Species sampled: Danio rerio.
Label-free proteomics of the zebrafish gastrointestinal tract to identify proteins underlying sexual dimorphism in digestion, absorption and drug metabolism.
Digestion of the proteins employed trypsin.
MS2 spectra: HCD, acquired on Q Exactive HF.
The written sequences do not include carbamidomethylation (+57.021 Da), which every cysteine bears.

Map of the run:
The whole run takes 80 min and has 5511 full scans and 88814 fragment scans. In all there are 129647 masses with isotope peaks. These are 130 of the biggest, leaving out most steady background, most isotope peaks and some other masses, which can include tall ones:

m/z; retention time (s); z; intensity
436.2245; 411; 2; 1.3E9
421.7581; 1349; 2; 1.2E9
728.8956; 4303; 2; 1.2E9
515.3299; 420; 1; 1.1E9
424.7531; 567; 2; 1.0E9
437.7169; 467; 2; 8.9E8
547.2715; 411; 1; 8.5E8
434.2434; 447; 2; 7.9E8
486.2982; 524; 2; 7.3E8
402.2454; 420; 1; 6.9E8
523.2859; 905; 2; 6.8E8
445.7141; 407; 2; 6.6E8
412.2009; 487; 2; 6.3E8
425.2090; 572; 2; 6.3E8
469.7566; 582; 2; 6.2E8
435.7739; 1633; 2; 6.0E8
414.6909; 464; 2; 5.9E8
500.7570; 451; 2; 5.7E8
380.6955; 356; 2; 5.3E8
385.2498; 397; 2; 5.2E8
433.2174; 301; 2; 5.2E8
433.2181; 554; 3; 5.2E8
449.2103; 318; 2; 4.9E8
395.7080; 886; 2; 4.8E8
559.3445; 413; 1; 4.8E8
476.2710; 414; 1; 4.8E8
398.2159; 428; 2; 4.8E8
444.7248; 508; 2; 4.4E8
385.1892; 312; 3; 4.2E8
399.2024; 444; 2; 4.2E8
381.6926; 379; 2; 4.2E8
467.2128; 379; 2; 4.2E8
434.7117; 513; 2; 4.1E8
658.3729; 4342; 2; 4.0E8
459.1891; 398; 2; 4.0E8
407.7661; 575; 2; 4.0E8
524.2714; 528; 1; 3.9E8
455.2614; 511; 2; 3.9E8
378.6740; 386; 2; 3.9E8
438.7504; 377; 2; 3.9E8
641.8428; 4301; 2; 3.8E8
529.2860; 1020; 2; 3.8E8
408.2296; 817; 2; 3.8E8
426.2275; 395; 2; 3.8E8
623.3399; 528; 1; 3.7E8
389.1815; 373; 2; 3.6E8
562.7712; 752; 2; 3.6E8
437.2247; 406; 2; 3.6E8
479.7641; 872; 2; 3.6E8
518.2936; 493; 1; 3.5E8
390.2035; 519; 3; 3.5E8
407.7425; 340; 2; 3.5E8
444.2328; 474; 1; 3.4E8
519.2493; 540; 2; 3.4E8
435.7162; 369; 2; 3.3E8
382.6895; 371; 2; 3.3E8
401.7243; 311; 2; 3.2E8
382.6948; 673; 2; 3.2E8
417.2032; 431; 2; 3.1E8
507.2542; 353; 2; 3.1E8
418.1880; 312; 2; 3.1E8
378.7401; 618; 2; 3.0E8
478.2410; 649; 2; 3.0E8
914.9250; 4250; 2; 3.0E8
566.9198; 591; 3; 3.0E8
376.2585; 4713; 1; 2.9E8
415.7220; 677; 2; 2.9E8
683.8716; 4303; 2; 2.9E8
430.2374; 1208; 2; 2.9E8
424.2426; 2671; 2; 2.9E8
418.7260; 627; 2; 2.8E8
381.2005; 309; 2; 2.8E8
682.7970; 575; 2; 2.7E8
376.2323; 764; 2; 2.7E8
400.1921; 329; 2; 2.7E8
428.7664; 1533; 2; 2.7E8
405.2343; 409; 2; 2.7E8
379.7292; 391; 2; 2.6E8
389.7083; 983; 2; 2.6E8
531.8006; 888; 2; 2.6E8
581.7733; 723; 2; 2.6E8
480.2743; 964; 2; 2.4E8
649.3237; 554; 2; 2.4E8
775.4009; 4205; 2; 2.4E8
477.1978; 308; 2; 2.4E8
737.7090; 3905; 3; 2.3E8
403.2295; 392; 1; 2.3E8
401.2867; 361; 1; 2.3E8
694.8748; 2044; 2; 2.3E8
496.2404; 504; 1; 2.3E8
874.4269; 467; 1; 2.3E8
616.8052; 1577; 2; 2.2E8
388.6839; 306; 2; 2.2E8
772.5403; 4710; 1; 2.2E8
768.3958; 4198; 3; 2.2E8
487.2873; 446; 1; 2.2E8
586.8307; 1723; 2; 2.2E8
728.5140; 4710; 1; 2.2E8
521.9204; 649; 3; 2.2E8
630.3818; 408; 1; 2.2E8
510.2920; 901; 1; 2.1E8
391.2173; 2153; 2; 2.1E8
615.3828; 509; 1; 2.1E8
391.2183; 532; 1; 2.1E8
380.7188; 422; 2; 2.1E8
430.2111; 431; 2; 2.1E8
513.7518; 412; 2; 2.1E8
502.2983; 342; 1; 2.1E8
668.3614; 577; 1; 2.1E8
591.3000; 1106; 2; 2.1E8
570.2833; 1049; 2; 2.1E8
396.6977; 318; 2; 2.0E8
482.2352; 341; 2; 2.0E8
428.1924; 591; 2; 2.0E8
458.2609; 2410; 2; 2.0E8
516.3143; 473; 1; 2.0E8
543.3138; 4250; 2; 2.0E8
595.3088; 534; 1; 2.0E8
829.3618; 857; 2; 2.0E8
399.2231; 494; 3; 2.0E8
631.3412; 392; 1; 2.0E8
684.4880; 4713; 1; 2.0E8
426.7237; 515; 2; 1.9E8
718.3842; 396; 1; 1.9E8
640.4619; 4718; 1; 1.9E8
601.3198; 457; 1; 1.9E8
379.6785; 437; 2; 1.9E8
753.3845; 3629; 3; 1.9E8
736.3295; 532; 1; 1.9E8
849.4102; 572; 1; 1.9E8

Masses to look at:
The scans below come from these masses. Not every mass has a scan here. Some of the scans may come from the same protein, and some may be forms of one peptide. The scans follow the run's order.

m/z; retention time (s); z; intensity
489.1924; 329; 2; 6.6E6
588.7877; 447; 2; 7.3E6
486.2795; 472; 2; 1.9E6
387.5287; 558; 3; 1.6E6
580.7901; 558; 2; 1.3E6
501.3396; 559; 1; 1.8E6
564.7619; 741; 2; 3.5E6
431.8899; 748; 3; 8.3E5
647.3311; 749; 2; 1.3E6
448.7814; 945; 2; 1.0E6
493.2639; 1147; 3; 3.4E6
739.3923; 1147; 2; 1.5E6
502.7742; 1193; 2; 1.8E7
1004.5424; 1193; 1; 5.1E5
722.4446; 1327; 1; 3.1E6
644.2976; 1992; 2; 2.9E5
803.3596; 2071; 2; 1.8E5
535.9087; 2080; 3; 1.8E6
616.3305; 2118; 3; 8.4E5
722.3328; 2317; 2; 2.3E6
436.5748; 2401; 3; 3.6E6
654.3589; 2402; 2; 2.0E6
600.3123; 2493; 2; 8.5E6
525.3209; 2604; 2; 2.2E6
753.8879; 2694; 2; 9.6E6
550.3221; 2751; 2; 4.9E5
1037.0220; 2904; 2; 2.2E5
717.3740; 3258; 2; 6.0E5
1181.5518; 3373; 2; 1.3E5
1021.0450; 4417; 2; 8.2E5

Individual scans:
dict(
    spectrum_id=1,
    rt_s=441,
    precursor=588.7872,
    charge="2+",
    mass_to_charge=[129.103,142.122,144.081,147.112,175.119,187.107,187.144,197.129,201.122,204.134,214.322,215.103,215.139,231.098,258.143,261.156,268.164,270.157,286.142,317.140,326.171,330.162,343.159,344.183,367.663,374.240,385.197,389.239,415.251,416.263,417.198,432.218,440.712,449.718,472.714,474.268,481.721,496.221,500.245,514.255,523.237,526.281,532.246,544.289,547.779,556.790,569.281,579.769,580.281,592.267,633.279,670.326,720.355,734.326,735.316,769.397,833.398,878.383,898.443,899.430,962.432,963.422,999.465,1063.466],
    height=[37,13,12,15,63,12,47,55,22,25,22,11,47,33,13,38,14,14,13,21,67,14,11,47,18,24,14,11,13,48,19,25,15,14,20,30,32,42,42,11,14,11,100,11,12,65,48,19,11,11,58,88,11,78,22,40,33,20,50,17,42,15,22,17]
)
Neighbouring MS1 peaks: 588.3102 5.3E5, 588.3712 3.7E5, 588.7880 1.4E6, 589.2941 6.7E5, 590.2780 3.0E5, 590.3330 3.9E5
Top candidate: ITEVTHSSM(+15.99)R 0.99
Protein: Collagen alpha-1(XII) chain (col12a1b, A0A8M6YUY1)
Fragment ions:
175.119	y1
187.144	a2
197.129	b2-H2O
201.122	int VT
215.139	b2
231.098	int TE
317.140	y5²⁺
326.171	b3-H2O
344.183	b3
367.663	y6²⁺
417.198	y7²⁺
432.218	y4-CH4SO
472.714	y8-H2O²⁺
481.721	y8²⁺
496.221	y4
500.245	y9-CH4SO²⁺
523.237	y9-H2O²⁺
526.281	b5-H2O
532.246	y9²⁺
544.289	b5
556.790	precursor-CH4SO²⁺
569.281	y5-CH4SO
580.281	precursor-NH3²⁺
633.279	y5
670.326	y6-CH4SO
734.326	y6
769.397	y7-CH4SO
833.398	y7
898.443	y8-CH4SO
962.432	y8
1063.466	y9

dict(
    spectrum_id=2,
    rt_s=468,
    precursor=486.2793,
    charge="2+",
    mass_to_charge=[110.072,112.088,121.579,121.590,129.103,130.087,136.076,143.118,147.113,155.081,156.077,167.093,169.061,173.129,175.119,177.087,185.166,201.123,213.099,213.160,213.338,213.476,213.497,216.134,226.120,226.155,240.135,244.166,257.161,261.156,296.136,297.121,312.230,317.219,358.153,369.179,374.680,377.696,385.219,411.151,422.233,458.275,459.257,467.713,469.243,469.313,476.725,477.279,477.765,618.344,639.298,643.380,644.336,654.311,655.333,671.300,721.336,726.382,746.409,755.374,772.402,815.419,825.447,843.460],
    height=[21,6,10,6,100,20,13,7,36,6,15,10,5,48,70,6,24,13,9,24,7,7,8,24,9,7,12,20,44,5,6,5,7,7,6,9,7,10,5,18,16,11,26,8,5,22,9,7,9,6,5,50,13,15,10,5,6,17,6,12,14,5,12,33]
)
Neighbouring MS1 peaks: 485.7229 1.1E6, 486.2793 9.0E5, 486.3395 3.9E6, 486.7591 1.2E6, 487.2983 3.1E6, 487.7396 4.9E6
Top candidate: KPQVSDAVK 0.99
Protein: Collagen alpha-1(XII) chain (col12a1b, A0A8M6YUY1)
Fragment ions:
129.103	y1-H2O
130.087	y1-NH3
147.113	y1
226.155	b2
317.219	y3
422.233	y8²⁺
477.279	precursor-H2O²⁺
477.765	precursor-NH3²⁺
618.344	y6
726.382	b7
746.409	y7
825.447	b8
843.460	y8

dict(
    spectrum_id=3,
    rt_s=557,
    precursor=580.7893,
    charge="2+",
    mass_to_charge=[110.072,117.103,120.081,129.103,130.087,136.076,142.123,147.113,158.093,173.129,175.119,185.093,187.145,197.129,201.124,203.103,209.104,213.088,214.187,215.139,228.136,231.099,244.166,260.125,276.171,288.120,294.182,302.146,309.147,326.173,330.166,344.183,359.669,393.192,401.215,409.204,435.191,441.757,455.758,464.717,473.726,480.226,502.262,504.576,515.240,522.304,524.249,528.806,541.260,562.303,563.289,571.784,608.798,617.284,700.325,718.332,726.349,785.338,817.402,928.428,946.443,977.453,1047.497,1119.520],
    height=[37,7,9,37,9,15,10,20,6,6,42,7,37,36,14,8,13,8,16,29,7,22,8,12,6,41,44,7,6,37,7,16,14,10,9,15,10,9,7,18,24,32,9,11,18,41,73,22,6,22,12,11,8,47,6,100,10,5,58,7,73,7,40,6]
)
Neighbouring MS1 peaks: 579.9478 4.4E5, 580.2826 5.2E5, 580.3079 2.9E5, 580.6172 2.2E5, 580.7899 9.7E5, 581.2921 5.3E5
Compared with scan 1, this peptide measures about 16.00 Da lighter. Shared peaks include scan 1's b2, b3 and y1. Moved by the same mass, divided by the ion's charge: that scan's y4 to 480.226, y5 to 617.284, y5²⁺ to 309.147, y6 to 718.332, y6²⁺ to 359.669.
Top candidate: ITEVTHSSMR 0.99
Protein: Collagen alpha-1(XII) chain (col12a1b, A0A8M6YUY1)
Fragment ions:
110.072	H immonium
158.093	y1-NH3
173.129	int VT-CO
175.119	y1
187.145	a2
197.129	b2-H2O
201.124	int VT
203.103	int TE-CO
213.088	int TE-H2O
215.139	b2
231.099	int TE
309.147	y5²⁺
326.173	b3-H2O
330.166	int TEV
344.183	b3
359.669	y6²⁺
393.192	y3
409.204	y7²⁺
464.717	y8-H2O²⁺
473.726	y8²⁺
480.226	y4
515.240	y9-H2O²⁺
524.249	y9²⁺
571.784	precursor-H2O²⁺
617.284	y5
700.325	y6-H2O
718.332	y6
817.402	y7
928.428	y8-H2O
946.443	y8
1047.497	y9

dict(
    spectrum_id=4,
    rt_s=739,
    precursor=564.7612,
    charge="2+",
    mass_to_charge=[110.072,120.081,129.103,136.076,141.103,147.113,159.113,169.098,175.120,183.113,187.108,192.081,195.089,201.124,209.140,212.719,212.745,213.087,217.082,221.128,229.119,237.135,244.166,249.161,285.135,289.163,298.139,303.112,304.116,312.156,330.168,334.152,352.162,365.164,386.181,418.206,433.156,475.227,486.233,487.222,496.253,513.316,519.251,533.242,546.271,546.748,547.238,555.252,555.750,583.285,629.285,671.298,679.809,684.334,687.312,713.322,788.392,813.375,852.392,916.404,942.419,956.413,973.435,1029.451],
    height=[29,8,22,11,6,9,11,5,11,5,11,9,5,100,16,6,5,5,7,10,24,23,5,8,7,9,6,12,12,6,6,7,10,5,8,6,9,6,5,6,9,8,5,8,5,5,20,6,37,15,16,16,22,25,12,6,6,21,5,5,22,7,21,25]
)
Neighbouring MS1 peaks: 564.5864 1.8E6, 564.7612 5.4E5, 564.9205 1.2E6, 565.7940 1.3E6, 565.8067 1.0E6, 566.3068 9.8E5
Top candidate: VSEETSSSFR 0.99
Protein: Collagen alpha-1(XII) chain (col12a1b, A0A8M6YUY1)
Fragment ions:
120.081	F immonium
159.113	a2
169.098	b2-H2O
175.120	y1
187.108	b2
298.139	b3-H2O
496.253	y4
583.285	y5
684.334	y6
813.375	y7
942.419	y8
1029.451	y9

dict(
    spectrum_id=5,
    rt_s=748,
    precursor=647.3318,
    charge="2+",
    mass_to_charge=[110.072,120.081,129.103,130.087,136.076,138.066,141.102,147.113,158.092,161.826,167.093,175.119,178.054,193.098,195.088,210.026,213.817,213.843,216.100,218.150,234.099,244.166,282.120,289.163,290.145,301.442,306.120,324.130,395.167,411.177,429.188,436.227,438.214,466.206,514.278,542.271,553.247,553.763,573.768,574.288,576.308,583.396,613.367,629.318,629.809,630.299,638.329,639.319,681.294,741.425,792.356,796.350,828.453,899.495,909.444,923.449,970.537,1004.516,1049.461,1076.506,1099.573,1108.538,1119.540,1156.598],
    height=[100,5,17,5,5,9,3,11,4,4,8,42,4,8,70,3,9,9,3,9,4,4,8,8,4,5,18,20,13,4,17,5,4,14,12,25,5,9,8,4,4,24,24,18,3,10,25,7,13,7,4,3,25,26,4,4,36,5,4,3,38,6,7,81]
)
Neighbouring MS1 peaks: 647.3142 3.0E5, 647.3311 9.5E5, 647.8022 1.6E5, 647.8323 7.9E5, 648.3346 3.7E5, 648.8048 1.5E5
Top candidate: HGEAASQPLIDR 0.99
Protein: Collagen alpha-1(XII) chain (col12a1b, A0A8M6YUY1)
Fragment ions:
110.072	H immonium
158.092	y1-NH3
167.093	a2
175.119	y1
195.088	b2
216.100	int SQ
290.145	y2
306.120	b3-H2O
324.130	b3
395.167	b4
466.206	b5
613.367	y5
638.329	precursor-H2O²⁺
681.294	b7
741.425	y6
828.453	y7
899.495	y8
970.537	y9
1004.516	b10
1099.573	y10
1119.540	b11
1156.598	y11

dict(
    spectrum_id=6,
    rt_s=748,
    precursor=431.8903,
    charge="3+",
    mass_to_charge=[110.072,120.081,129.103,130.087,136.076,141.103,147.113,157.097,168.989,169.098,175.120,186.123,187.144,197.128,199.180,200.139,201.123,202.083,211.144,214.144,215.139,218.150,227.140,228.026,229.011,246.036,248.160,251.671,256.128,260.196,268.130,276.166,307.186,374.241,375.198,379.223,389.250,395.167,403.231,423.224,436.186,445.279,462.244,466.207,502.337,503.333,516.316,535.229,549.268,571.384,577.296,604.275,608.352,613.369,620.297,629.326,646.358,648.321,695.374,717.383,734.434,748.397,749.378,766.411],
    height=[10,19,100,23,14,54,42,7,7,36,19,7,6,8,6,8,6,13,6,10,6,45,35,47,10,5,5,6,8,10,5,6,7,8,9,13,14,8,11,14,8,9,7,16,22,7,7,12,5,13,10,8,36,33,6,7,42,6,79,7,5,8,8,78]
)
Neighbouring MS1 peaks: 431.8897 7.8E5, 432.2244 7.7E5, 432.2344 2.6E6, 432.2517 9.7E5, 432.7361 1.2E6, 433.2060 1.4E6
Same neutral mass as scan 5, in a different charge state and at about the same time. Recurring here: that scan's b4, b5, y1 and y5.
Top candidate: HGEAASQPLIDR 0.85; alternatively none of these 0.15
Protein: Collagen alpha-1(XII) chain (col12a1b, A0A8M6YUY1)
Fragment ions:
110.072	H immonium
175.120	y1
307.186	y5²⁺
395.167	b4
403.231	y3
466.207	b5
516.316	y4
535.229	b6-H2O
613.369	y5

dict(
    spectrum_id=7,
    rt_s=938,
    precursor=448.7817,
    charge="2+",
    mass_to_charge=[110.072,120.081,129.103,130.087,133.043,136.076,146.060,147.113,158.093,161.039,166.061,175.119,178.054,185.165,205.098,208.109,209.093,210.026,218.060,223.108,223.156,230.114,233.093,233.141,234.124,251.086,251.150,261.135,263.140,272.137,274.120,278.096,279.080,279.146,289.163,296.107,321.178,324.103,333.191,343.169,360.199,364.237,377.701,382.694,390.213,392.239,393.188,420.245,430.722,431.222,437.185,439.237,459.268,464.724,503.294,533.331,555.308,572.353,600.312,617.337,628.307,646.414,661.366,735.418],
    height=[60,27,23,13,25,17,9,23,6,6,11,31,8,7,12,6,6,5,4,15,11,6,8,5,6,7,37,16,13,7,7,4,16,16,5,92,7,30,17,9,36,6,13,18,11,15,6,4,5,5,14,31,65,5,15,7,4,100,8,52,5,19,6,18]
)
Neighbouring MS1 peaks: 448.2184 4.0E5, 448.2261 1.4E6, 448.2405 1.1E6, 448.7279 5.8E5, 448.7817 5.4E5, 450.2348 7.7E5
Top candidate: LHILVSSK 0.95
Protein: Collagen alpha-1(XII) chain (col12a1b, A0A8M6YUY1)
Fragment ions:
110.072	H immonium
129.103	y1-H2O
130.087	y1-NH3
147.113	y1
223.156	a2
233.141	b2-H2O
251.150	b2
321.178	y3
364.237	b3
392.239	y7²⁺
420.245	y4
533.331	y5
646.414	y6

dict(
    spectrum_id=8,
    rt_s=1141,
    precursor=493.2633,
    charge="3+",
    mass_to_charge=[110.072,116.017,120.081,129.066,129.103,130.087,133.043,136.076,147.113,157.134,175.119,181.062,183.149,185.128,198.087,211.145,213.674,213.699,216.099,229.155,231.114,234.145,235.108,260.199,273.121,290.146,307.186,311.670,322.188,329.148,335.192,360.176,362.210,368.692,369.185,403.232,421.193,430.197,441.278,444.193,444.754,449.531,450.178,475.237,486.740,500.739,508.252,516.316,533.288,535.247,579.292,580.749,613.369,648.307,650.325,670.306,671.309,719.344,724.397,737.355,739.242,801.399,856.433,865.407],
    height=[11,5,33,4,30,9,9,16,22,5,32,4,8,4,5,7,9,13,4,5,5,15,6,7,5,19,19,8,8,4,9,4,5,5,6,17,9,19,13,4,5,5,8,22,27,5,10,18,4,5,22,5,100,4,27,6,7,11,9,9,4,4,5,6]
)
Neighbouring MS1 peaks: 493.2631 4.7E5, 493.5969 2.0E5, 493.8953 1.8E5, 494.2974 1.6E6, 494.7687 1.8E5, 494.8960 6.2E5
Compared with scan 6, the neutral mass is about 184.12 Da heavier. The peaks in common include scan 6's y1, y3, y4, y5 and y5²⁺. Shifted by that mass: scan 6's b4 to 579.292 (b6 here), b5 to 650.325 (b7 here).
Top candidate: ALHGEAASQPLIDR 0.99
Protein: Collagen alpha-1(XII) chain (col12a1b, A0A8M6YUY1)
Fragment ions:
110.072	H immonium
157.134	a2
175.119	y1
183.149	int PL-CO
185.128	b2
198.087	int SQ-H2O
211.145	int PL
216.099	int SQ
273.121	y2-NH3
290.146	y2
307.186	y5²⁺
322.188	b3
329.148	int GEAA
360.176	b8-H2O²⁺
362.210	y6-H2O²⁺
369.185	b8²⁺
403.232	y3
508.252	b5
516.316	y4
579.292	b6
613.369	y5
650.325	b7
719.344	b8-H2O
724.397	y6-NH3
737.355	b8
865.407	b9

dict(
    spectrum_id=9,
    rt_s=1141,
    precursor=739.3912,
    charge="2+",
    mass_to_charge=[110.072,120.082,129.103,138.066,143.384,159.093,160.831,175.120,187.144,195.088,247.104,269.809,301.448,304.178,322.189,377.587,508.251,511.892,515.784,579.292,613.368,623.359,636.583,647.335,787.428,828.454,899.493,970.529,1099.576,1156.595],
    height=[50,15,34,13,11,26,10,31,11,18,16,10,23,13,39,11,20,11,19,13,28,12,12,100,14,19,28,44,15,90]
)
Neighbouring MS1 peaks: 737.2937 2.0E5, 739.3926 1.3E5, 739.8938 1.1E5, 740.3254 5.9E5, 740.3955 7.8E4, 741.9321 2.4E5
Same neutral mass as scan 8, at another charge and at about the same time. Recurring here: that scan's b3, b5, b6, y1 and y5.
Top candidate: ALHGEAASQPLIDR 0.99
Protein: Collagen alpha-1(XII) chain (col12a1b, A0A8M6YUY1)
Fragment ions:
110.072	H immonium
175.120	y1
195.088	int HG
304.178	b3-H2O
322.189	b3
508.251	b5
579.292	b6
613.368	y5
647.335	y12²⁺
828.454	y7
899.493	y8
970.529	y9
1099.576	y10
1156.595	y11

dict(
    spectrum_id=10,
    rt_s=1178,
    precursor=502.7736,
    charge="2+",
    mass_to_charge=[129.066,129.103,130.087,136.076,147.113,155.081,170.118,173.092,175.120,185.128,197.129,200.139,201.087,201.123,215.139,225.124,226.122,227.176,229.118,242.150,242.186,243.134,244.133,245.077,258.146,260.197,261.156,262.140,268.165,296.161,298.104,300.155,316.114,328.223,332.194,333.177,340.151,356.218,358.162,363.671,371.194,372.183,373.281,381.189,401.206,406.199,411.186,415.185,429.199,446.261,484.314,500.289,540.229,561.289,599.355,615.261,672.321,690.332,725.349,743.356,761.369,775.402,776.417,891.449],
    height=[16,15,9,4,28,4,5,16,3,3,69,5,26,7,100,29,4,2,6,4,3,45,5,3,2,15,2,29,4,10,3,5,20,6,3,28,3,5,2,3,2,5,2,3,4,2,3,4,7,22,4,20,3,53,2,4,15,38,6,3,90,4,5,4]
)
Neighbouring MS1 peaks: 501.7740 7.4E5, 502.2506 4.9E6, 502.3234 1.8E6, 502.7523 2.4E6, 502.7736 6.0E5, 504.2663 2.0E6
Top candidate: IEYVPAAGGK 0.99
Protein: Collagen alpha-1(XII) chain (col12a1b, A0A8M6YUY1)
Fragment ions:
129.103	y1-H2O
130.087	y1-NH3
136.076	Y immonium
147.113	y1
215.139	a2
225.124	b2-H2O
243.134	b2
244.133	y3-NH3
261.156	y3
268.165	int VPA
332.194	y4
406.199	b3
500.289	y6
599.355	y7
891.449	y9
Probable second peptide in the scan: EIAEDLADK [z=2] - y2 262.140, y3 333.177, y4 446.261, y5 561.289, y6 690.332, y7 761.369

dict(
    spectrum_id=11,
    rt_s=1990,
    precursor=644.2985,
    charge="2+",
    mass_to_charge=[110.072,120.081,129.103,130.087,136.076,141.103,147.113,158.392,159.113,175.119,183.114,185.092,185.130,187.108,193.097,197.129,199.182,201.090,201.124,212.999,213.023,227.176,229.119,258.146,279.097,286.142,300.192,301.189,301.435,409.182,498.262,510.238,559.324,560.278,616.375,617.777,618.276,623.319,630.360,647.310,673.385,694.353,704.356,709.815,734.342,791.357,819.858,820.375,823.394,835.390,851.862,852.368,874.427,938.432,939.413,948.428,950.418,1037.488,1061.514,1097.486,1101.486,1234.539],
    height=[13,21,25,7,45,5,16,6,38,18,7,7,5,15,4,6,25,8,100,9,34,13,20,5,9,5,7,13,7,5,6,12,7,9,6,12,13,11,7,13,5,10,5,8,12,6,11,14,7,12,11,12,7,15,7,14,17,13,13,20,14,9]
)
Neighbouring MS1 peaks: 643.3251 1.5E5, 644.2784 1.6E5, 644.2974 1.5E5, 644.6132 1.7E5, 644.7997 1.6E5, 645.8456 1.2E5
Top candidate: SVYDEALTSM(+15.99)R 0.99
Protein: Collagen alpha-1(XII) chain (col12a1b, A0A8M6YUY1)
Fragment ions:
136.076	Y immonium
159.113	a2
175.119	y1
187.108	b2
409.182	y3
510.238	y4
559.324	y5-CH4SO
623.319	y5
630.360	y6-CH4SO
694.353	y6
823.394	y7
874.427	y8-CH4SO
938.432	y8
948.428	b9-H2O
1037.488	y9-CH4SO
1101.486	y9

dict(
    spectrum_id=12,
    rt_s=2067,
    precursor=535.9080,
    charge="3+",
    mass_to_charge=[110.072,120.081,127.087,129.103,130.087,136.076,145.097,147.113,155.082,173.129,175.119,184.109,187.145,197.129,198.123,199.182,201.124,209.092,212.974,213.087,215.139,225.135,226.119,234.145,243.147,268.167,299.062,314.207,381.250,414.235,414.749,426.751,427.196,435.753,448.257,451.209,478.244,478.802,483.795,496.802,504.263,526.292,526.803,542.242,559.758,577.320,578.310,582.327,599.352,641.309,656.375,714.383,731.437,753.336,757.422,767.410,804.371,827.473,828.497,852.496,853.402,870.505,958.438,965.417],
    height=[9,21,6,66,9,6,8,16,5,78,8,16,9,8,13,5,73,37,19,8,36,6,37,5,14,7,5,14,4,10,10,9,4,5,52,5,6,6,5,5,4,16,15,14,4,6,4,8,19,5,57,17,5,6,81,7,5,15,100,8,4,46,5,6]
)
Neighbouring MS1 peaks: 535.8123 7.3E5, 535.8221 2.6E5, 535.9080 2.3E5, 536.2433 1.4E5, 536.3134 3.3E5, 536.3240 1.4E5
Top candidate: ATWEHGAPDVGM(+15.99)YR 0.90
Protein: Collagen alpha-1(XII) chain (col12a1b, A0A8M6YUY1)
Fragment ions:
110.072	H immonium
136.076	Y immonium
145.097	a2
155.082	b2-H2O
175.119	y1
427.196	y7²⁺
478.244	y4-CH4SO
542.242	y4
559.758	y10²⁺
641.309	y5
753.336	b7
853.402	y7
965.417	b9

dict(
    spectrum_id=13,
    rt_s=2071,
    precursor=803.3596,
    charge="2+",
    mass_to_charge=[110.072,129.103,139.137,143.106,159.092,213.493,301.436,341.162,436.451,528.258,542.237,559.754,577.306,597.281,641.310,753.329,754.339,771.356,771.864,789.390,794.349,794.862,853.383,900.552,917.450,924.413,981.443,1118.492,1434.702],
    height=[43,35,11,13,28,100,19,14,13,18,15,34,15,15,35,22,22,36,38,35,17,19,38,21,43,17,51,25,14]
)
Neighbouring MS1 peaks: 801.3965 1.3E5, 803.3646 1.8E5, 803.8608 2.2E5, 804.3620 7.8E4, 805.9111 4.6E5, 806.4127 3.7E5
Same neutral mass as scan 12, at another charge and at about the same time. Recurring here: that scan's b7, y4, y5, y7 and y10²⁺.
Top candidate: ATWEHGAPDVGM(+15.99)YR 0.90
Protein: Collagen alpha-1(XII) chain (col12a1b, A0A8M6YUY1)
Fragment ions:
110.072	H immonium
159.092	W immonium
341.162	b3-H2O
542.237	y4
559.754	y10²⁺
577.306	y5-CH4SO
641.310	y5
753.329	b7
771.356	precursor-CH4SO²⁺
771.864	precursor-CH4SO²⁺+i
789.390	y7-CH4SO
794.349	precursor-H2O²⁺
853.383	y7
917.450	y9-CH4SO
924.413	y8
981.443	y9
1118.492	y10

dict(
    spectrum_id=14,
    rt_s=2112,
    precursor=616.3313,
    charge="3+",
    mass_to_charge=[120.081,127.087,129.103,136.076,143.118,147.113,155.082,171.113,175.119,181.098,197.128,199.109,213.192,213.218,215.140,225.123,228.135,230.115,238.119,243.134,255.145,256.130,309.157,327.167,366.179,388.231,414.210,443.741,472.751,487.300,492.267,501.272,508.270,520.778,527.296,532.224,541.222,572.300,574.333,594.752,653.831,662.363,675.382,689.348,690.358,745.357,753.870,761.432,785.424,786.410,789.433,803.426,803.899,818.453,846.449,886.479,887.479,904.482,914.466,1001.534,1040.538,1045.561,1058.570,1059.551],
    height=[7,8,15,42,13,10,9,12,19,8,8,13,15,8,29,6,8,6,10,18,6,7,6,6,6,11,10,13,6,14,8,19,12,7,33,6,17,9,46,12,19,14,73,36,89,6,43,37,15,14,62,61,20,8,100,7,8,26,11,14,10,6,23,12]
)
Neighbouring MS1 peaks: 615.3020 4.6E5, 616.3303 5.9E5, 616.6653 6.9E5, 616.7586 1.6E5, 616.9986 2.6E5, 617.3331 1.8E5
Top candidate: RQELYVGPTQTSVNVR 0.99
Protein: Collagen alpha-1(XII) chain (col12a1b, A0A8M6YUY1)
Fragment ions:
127.087	int GP-CO
136.076	Y immonium
155.082	int GP
171.113	int PT-CO
175.119	y1
181.098	int PT-H2O
199.109	int PT
215.140	int EL-CO
225.123	int EL-H2O
230.115	int TQ
238.119	int GPT-H2O
243.134	int EL
255.145	b4-H2O²⁺
256.130	int GPT
309.157	int PTQ-H2O
327.167	int PTQ
388.231	y3
414.210	b3
443.741	y8-H2O²⁺
487.300	y4
492.267	y9-H2O²⁺
501.272	y9²⁺
520.778	y10-H2O²⁺
527.296	b4
574.333	y5
662.363	a5
675.382	y6
690.358	b5
761.432	a6
785.424	y7-H2O
786.410	y7-NH3
789.433	b6
803.426	y7
818.453	a7
846.449	b7
886.479	y8-H2O
887.479	y8-H2O+i
904.482	y8
1001.534	y9
1040.538	y10-H2O
1058.570	y10

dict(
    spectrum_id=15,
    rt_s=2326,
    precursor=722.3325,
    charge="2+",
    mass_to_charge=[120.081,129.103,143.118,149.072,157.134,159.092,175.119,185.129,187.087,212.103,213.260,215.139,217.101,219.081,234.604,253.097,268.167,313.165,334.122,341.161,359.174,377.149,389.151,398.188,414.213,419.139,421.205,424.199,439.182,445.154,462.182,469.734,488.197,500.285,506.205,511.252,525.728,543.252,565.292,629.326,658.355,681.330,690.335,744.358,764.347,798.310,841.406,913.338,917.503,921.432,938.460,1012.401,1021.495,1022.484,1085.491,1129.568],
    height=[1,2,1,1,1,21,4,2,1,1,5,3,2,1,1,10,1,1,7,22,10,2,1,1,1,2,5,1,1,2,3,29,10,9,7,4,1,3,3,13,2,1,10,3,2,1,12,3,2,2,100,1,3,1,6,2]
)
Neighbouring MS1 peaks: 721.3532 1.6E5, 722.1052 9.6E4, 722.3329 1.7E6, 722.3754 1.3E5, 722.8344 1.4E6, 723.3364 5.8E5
Top candidate: ATWM(+15.99)PPDEPVER 0.99
Protein: Collagen alpha-1(XII) chain (col12a1b, A0A8M6YUY1)
Fragment ions:
159.092	W immonium
175.119	y1
334.122	int WM(+15.99)
341.161	b3-H2O
359.174	b3
421.205	y7²⁺
439.182	int PPDE
469.734	y8²⁺
488.197	b4-H2O
500.285	y4
506.205	b4
511.252	y9-CH4SO²⁺
543.252	y9²⁺
629.326	y5
690.335	precursor-CH4SO²⁺
744.358	y6
841.406	y7
921.432	y8-NH3
938.460	y8
1021.495	y9-CH4SO
1085.491	y9

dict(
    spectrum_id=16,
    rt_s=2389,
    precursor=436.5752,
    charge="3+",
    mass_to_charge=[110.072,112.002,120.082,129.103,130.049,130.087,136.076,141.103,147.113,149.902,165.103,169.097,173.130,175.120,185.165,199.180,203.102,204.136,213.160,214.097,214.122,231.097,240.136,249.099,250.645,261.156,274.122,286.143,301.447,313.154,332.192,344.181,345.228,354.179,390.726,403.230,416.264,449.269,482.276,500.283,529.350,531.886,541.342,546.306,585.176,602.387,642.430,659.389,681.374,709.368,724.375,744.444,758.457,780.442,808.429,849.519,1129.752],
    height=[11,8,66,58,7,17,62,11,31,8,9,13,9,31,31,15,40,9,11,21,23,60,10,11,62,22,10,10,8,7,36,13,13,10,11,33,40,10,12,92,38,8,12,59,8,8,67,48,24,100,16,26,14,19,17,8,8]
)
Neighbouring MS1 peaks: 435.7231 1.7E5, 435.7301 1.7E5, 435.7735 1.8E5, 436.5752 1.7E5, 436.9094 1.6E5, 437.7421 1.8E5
Relative to scan 10, this peptide measures about 303.17 Da heavier. Recurring here: scan 10's y1, y3, y4 and y6. Moved by the same mass: scan 10's b2 to 546.306 (b4 here), b3 to 709.368 (b5 here).
Top candidate: FRIEYVPAAGGK 0.99
Protein: Collagen alpha-1(XII) chain (col12a1b, A0A8M6YUY1)
Fragment ions:
120.082	F immonium
129.103	y1-H2O
130.087	y1-NH3
136.076	Y immonium
141.103	int PA-CO
147.113	y1
169.097	int PA
204.136	y2
240.136	int PAA
250.645	y6²⁺
261.156	y3
332.192	y4
354.179	int PAAGG
403.230	y5
500.283	y6
546.306	b4
681.374	a5
709.368	b5
780.442	a6
808.429	b6

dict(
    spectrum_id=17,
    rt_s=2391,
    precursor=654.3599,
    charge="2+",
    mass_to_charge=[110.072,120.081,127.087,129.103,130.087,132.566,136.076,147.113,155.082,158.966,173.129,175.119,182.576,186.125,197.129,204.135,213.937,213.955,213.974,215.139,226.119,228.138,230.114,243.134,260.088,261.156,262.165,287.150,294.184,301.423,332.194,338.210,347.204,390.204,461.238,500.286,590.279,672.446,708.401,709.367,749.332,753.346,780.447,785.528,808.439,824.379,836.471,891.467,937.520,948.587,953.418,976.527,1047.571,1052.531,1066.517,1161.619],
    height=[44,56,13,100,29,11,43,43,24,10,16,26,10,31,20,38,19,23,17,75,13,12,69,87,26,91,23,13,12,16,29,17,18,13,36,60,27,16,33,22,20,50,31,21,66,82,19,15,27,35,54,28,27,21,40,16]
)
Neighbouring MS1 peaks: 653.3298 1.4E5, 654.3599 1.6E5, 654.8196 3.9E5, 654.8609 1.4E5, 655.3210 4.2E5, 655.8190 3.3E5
Same neutral mass as scan 16, in a different charge state and at about the same time. Shared peaks include that scan's b5, b6, y1, y2, y3, y4 and y6.
Top candidate: FRIEYVPAAGGK 0.99
Protein: Collagen alpha-1(XII) chain (col12a1b, A0A8M6YUY1)
Fragment ions:
120.081	F immonium
129.103	y1-H2O
130.087	y1-NH3
136.076	Y immonium
147.113	y1
186.125	y2-H2O
204.135	y2
261.156	y3
287.150	b2-NH3
332.194	y4
500.286	y6
709.367	b5
780.447	a6
808.439	b6
891.467	y9
976.527	b8
1047.571	b9
1161.619	b11

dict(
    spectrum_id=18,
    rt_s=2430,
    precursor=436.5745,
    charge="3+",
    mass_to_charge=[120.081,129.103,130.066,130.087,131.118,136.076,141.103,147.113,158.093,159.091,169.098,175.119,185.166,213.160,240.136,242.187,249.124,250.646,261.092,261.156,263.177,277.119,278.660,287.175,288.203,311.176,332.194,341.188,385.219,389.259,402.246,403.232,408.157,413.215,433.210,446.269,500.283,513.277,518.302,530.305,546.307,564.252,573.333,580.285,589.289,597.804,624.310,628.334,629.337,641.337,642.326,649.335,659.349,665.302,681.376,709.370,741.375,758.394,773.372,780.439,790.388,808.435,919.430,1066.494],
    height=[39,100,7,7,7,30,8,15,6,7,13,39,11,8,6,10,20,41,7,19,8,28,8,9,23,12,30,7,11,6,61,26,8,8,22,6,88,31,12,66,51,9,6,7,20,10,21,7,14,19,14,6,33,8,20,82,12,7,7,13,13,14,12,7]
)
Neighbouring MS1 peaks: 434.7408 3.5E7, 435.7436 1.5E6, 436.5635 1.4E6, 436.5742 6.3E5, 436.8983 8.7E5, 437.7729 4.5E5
Same precursor as scan 16. Recurring here: scan 16's b5, b6, y1, y3, y4, y5, y6 and y6²⁺.
Top candidate: FRIEYVPAAGGK 0.99
Protein: Collagen alpha-1(XII) chain (col12a1b, A0A8M6YUY1)
Fragment ions:
120.081	F immonium
129.103	y1-H2O
130.087	y1-NH3
136.076	Y immonium
147.113	y1
240.136	int PAA
250.646	y6²⁺
261.156	y3
332.194	y4
403.232	y5
500.283	y6
546.307	b4
681.376	a5
709.370	b5
780.439	a6
808.435	b6
Probable second peptide in the scan: IKFEMEQNLR [z=3] - y1 175.119, b2 242.187, y2 288.203, b3 389.259, y3 402.246, b4 518.302, y4 530.305, b5 649.335, y5 659.349, y6 790.388, y7 919.430

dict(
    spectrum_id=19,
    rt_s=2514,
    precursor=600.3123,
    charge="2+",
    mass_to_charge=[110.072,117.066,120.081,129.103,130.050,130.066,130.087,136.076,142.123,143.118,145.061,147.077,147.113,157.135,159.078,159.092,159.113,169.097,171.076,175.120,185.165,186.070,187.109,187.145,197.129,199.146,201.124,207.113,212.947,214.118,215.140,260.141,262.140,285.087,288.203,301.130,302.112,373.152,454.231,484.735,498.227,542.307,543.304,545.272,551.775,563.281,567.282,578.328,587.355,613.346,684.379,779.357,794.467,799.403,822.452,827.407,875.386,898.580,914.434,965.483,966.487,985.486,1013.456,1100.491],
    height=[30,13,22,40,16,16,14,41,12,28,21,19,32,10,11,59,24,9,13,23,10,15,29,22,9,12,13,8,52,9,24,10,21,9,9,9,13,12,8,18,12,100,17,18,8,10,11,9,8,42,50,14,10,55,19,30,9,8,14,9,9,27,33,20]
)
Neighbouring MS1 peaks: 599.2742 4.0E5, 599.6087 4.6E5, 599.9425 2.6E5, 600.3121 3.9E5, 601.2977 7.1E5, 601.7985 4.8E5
Top candidate: LTWDAAPGNVR 0.99
Protein: Collagen alpha-1(XII) chain (col12a1b, A0A8M6YUY1)
Fragment ions:
159.092	W immonium
175.120	y1
187.145	a2
197.129	b2-H2O
215.140	b2
373.152	int WDA
484.735	y9-NH3²⁺
542.307	y5
613.346	y6
684.379	y7
799.403	y8
985.486	y9

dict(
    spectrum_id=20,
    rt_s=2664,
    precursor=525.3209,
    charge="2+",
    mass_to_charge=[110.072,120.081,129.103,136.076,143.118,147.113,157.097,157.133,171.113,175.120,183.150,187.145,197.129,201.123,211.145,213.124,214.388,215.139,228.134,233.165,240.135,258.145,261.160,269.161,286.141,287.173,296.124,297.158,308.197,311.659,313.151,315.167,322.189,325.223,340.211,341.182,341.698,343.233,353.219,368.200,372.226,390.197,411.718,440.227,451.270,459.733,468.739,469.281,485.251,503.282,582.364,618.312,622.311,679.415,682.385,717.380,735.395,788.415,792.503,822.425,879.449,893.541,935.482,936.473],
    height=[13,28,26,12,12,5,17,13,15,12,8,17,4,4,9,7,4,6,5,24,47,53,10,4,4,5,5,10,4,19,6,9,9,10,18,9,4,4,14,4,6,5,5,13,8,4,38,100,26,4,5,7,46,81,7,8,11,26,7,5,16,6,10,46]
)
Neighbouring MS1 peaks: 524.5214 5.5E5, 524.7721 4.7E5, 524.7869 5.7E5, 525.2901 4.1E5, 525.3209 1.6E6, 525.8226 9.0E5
Top candidate: GVTLPLPPAGK 0.99
Protein: Collagen alpha-1(XII) chain (col12a1b, A0A8M6YUY1)
Fragment ions:
129.103	a2
147.113	y1
157.097	b2
240.135	b3-H2O
258.145	b3
308.197	int PLP
340.211	y7²⁺
353.219	b4-H2O
372.226	y4
469.281	y5
582.364	y6
679.415	y7
792.503	y8
893.541	y9
Probable second peptide in the scan: IFAVDINEK [z=2] - b2 261.160, y3 390.197, y4 503.282, y5 618.312, y6 717.380, y7 788.415, y8 935.482

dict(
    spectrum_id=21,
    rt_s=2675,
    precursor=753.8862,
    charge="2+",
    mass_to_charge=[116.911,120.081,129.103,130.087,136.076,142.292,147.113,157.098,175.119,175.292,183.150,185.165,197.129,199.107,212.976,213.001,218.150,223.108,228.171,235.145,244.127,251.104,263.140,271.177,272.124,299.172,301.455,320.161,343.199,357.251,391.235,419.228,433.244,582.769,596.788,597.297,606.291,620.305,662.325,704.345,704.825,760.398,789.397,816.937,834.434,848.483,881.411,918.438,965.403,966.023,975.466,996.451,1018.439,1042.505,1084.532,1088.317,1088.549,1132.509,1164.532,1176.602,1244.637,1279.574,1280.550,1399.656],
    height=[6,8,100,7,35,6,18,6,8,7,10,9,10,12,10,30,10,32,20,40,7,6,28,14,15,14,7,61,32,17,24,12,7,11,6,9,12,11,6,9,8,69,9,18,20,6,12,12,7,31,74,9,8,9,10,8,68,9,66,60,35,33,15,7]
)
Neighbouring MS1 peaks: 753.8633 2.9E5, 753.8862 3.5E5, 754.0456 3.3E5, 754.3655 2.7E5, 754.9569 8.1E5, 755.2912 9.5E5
Top candidate: VYGVIGEESSEPLK 0.99
Protein: Collagen alpha-1(XII) chain (col12a1b, A0A8M6YUY1)
Fragment ions:
129.103	y1-H2O
130.087	y1-NH3
136.076	Y immonium
147.113	y1
235.145	a2
263.140	b2
320.161	b3
357.251	y3
391.235	a4
419.228	b4
433.244	int YGVI
789.397	y7
918.438	y8
975.466	y9
1088.549	y10
1132.509	b11-H2O
1244.637	y12
Probable second peptide in the scan: VKDPADQFSWADK [z=2] - b2 228.171, b3 343.199, y5 606.291, y7 881.411, y10 1164.532

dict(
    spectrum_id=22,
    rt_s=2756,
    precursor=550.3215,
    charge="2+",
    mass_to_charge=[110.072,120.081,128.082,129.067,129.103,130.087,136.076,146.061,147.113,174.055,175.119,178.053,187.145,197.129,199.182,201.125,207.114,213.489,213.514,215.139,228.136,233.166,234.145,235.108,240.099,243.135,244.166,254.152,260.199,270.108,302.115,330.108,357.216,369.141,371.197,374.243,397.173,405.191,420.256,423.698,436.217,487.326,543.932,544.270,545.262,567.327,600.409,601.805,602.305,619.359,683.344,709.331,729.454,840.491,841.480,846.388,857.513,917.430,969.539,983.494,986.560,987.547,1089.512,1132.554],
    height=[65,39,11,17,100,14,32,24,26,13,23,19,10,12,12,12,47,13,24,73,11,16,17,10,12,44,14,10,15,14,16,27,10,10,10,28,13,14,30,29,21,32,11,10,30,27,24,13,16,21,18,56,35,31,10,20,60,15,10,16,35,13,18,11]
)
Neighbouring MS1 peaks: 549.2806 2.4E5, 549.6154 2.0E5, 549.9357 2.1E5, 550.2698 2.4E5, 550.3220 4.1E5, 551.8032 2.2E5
Top candidate: IEQELLNIK 0.99
Protein: Collagen alpha-1(XII) chain (col12a1b, A0A8M6YUY1)
Fragment ions:
129.103	y1-H2O
130.087	y1-NH3
147.113	y1
215.139	a2
243.135	b2
244.166	y4²⁺
260.199	y2
357.216	y3-NH3
371.197	b3
374.243	y3
420.256	y7-H2O²⁺
487.326	y4
600.409	y5
729.454	y6
840.491	y7-NH3
857.513	y7
986.560	y8

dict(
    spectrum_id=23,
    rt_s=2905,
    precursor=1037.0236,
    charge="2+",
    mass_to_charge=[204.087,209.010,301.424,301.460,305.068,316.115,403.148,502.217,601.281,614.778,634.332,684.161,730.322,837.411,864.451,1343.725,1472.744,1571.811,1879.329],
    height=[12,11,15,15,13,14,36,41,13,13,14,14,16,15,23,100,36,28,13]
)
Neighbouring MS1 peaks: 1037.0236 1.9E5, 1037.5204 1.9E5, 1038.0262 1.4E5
Top candidate: SGEEVVEPASNLQVTEVASK 0.90
Protein: Collagen alpha-1(XII) chain (col12a1b, A0A8M6YUY1)
Fragment ions:
316.115	int GEE
403.148	b4
502.217	b5
601.281	b6
634.332	y6
730.322	b7
1343.725	y13
1472.744	y14
1571.811	y15

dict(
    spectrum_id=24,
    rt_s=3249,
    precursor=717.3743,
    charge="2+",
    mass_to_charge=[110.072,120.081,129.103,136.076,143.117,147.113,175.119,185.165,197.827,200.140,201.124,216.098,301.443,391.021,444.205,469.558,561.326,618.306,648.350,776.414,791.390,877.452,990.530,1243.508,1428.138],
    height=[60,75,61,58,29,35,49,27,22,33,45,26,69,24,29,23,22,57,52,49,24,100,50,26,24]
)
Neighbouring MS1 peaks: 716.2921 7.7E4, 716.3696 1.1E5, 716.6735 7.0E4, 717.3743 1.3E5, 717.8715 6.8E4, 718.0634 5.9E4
Top candidate: ISNELTQSICLR 0.99
Protein: Collagen alpha-1(XII) chain (col12a1b, A0A8M6YUY1)
Fragment ions:
175.119	y1
201.124	b2
444.205	b4
561.326	y4
648.350	y5
776.414	y6
877.452	y7
990.530	y8

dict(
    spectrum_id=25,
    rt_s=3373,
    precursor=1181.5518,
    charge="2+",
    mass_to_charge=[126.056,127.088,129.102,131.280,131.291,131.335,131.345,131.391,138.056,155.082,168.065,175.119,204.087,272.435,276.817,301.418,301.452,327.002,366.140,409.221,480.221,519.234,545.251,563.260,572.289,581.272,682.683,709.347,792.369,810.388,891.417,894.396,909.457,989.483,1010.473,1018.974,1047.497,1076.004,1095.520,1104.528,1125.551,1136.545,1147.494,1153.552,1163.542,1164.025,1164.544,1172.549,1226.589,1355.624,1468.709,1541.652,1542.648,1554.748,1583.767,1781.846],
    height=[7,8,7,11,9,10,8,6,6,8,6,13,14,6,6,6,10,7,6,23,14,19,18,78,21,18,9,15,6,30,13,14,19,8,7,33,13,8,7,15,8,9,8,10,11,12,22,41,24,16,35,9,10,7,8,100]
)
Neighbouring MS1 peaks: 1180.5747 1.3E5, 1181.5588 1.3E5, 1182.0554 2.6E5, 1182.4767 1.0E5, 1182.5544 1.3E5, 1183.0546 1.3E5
Top candidate: GPGGGPGTPTDLETSEVTHYSFR 0.99
Protein: Collagen alpha-1(XII) chain (col12a1b, A0A8M6YUY1)
Fragment ions:
127.088	a2
155.082	b2
175.119	y1
409.221	y3
480.221	b7
563.260	b8-H2O
572.289	y4
581.272	b8
709.347	y5
792.369	y13²⁺
810.388	y6
891.417	y15²⁺
894.396	b11
909.457	y7
989.483	b12-H2O
1010.473	y18-NH3²⁺
1018.974	y18²⁺
1047.497	y19²⁺
1076.004	y20²⁺
1095.520	y21-H2O²⁺
1104.528	y21²⁺
1125.551	y9
1136.545	b13
1172.549	precursor-H2O²⁺
1226.589	y10
1355.624	y11
1468.709	y12
1781.846	y15

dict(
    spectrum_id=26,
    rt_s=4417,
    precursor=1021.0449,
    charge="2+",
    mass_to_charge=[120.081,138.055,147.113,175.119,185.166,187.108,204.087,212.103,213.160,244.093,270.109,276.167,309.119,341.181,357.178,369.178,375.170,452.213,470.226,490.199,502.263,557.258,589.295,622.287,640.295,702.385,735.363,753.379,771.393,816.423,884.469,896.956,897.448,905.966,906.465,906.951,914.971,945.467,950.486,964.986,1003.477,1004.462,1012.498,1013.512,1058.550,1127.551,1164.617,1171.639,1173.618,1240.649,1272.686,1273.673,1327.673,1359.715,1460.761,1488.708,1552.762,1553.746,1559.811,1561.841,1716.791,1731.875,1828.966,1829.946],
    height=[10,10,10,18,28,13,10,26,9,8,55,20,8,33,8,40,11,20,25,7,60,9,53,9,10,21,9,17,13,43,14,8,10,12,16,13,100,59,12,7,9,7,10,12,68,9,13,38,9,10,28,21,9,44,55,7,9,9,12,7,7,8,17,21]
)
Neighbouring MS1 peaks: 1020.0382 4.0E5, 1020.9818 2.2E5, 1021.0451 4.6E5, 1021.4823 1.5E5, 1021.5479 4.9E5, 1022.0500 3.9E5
Top candidate: LVPGDVTSTLLENLSPETR 0.99
Protein: Collagen alpha-1(XII) chain (col12a1b, A0A8M6YUY1)
Fragment ions:
175.119	y1
185.166	a2
213.160	b2
244.093	int EN
270.109	int PGD
276.167	y2
357.178	int LEN
369.178	int VPGD
470.226	int PGDVT
502.263	y4
557.258	int PGDVTS
589.295	y5
702.385	y6
816.423	y7
905.966	y17-H2O²⁺
906.465	y17-NH3²⁺
914.971	y17²⁺
945.467	y8
1058.550	y9
1171.639	y10
1272.686	y11
1359.715	y12
1460.761	y13
1731.875	y16

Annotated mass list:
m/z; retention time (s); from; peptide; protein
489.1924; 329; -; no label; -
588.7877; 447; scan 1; ITEVTHSSM(+15.99)R; col12a1b
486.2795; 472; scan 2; KPQVSDAVK; col12a1b
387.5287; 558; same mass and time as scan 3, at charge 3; ITEVTHSSMR; col12a1b
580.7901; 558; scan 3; ITEVTHSSMR; col12a1b
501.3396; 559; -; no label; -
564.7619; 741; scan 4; VSEETSSSFR; col12a1b
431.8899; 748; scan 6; HGEAASQPLIDR; col12a1b
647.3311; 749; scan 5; HGEAASQPLIDR; col12a1b
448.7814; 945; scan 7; LHILVSSK; col12a1b
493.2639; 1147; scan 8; ALHGEAASQPLIDR; col12a1b
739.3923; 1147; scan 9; ALHGEAASQPLIDR; col12a1b
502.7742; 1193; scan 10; IEYVPAAGGK; col12a1b
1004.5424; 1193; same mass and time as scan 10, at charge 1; IEYVPAAGGK; col12a1b
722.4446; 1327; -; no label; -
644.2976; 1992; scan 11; SVYDEALTSM(+15.99)R; col12a1b
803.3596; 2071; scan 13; ATWEHGAPDVGM(+15.99)YR; col12a1b
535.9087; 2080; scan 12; ATWEHGAPDVGM(+15.99)YR; col12a1b
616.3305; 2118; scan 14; RQELYVGPTQTSVNVR; col12a1b
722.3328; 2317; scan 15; ATWM(+15.99)PPDEPVER; col12a1b
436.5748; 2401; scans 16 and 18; FRIEYVPAAGGK; col12a1b
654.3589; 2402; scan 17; FRIEYVPAAGGK; col12a1b
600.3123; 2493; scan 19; LTWDAAPGNVR; col12a1b
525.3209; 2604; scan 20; GVTLPLPPAGK; col12a1b
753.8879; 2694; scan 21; VYGVIGEESSEPLK; col12a1b
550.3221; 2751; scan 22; IEQELLNIK; col12a1b
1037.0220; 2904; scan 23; SGEEVVEPASNLQVTEVASK; col12a1b
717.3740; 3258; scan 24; ISNELTQSICLR; col12a1b
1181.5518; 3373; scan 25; GPGGGPGTPTDLETSEVTHYSFR; col12a1b
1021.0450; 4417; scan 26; LVPGDVTSTLLENLSPETR; col12a1b

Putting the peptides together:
- Scans 1, 2, 3, 4, 5, 6, 7, 8, 9, 10, 11, 12, 13, 14, 15, 16, 17, 18, 19, 20, 21, 22, 23, 24, 25 and 26: 20 peptides of Collagen alpha-1(XII) chain (col12a1b, A0A8M6YUY1). These scans cover residues 122-130, 327-346, 375-390, 606-626, 731-740, 952-970, 1382-1428, 1456-1469, 1484-1494, 1550-1574, 1577-1597, 1676-1689 and 3200-3207 of its 3653 residues.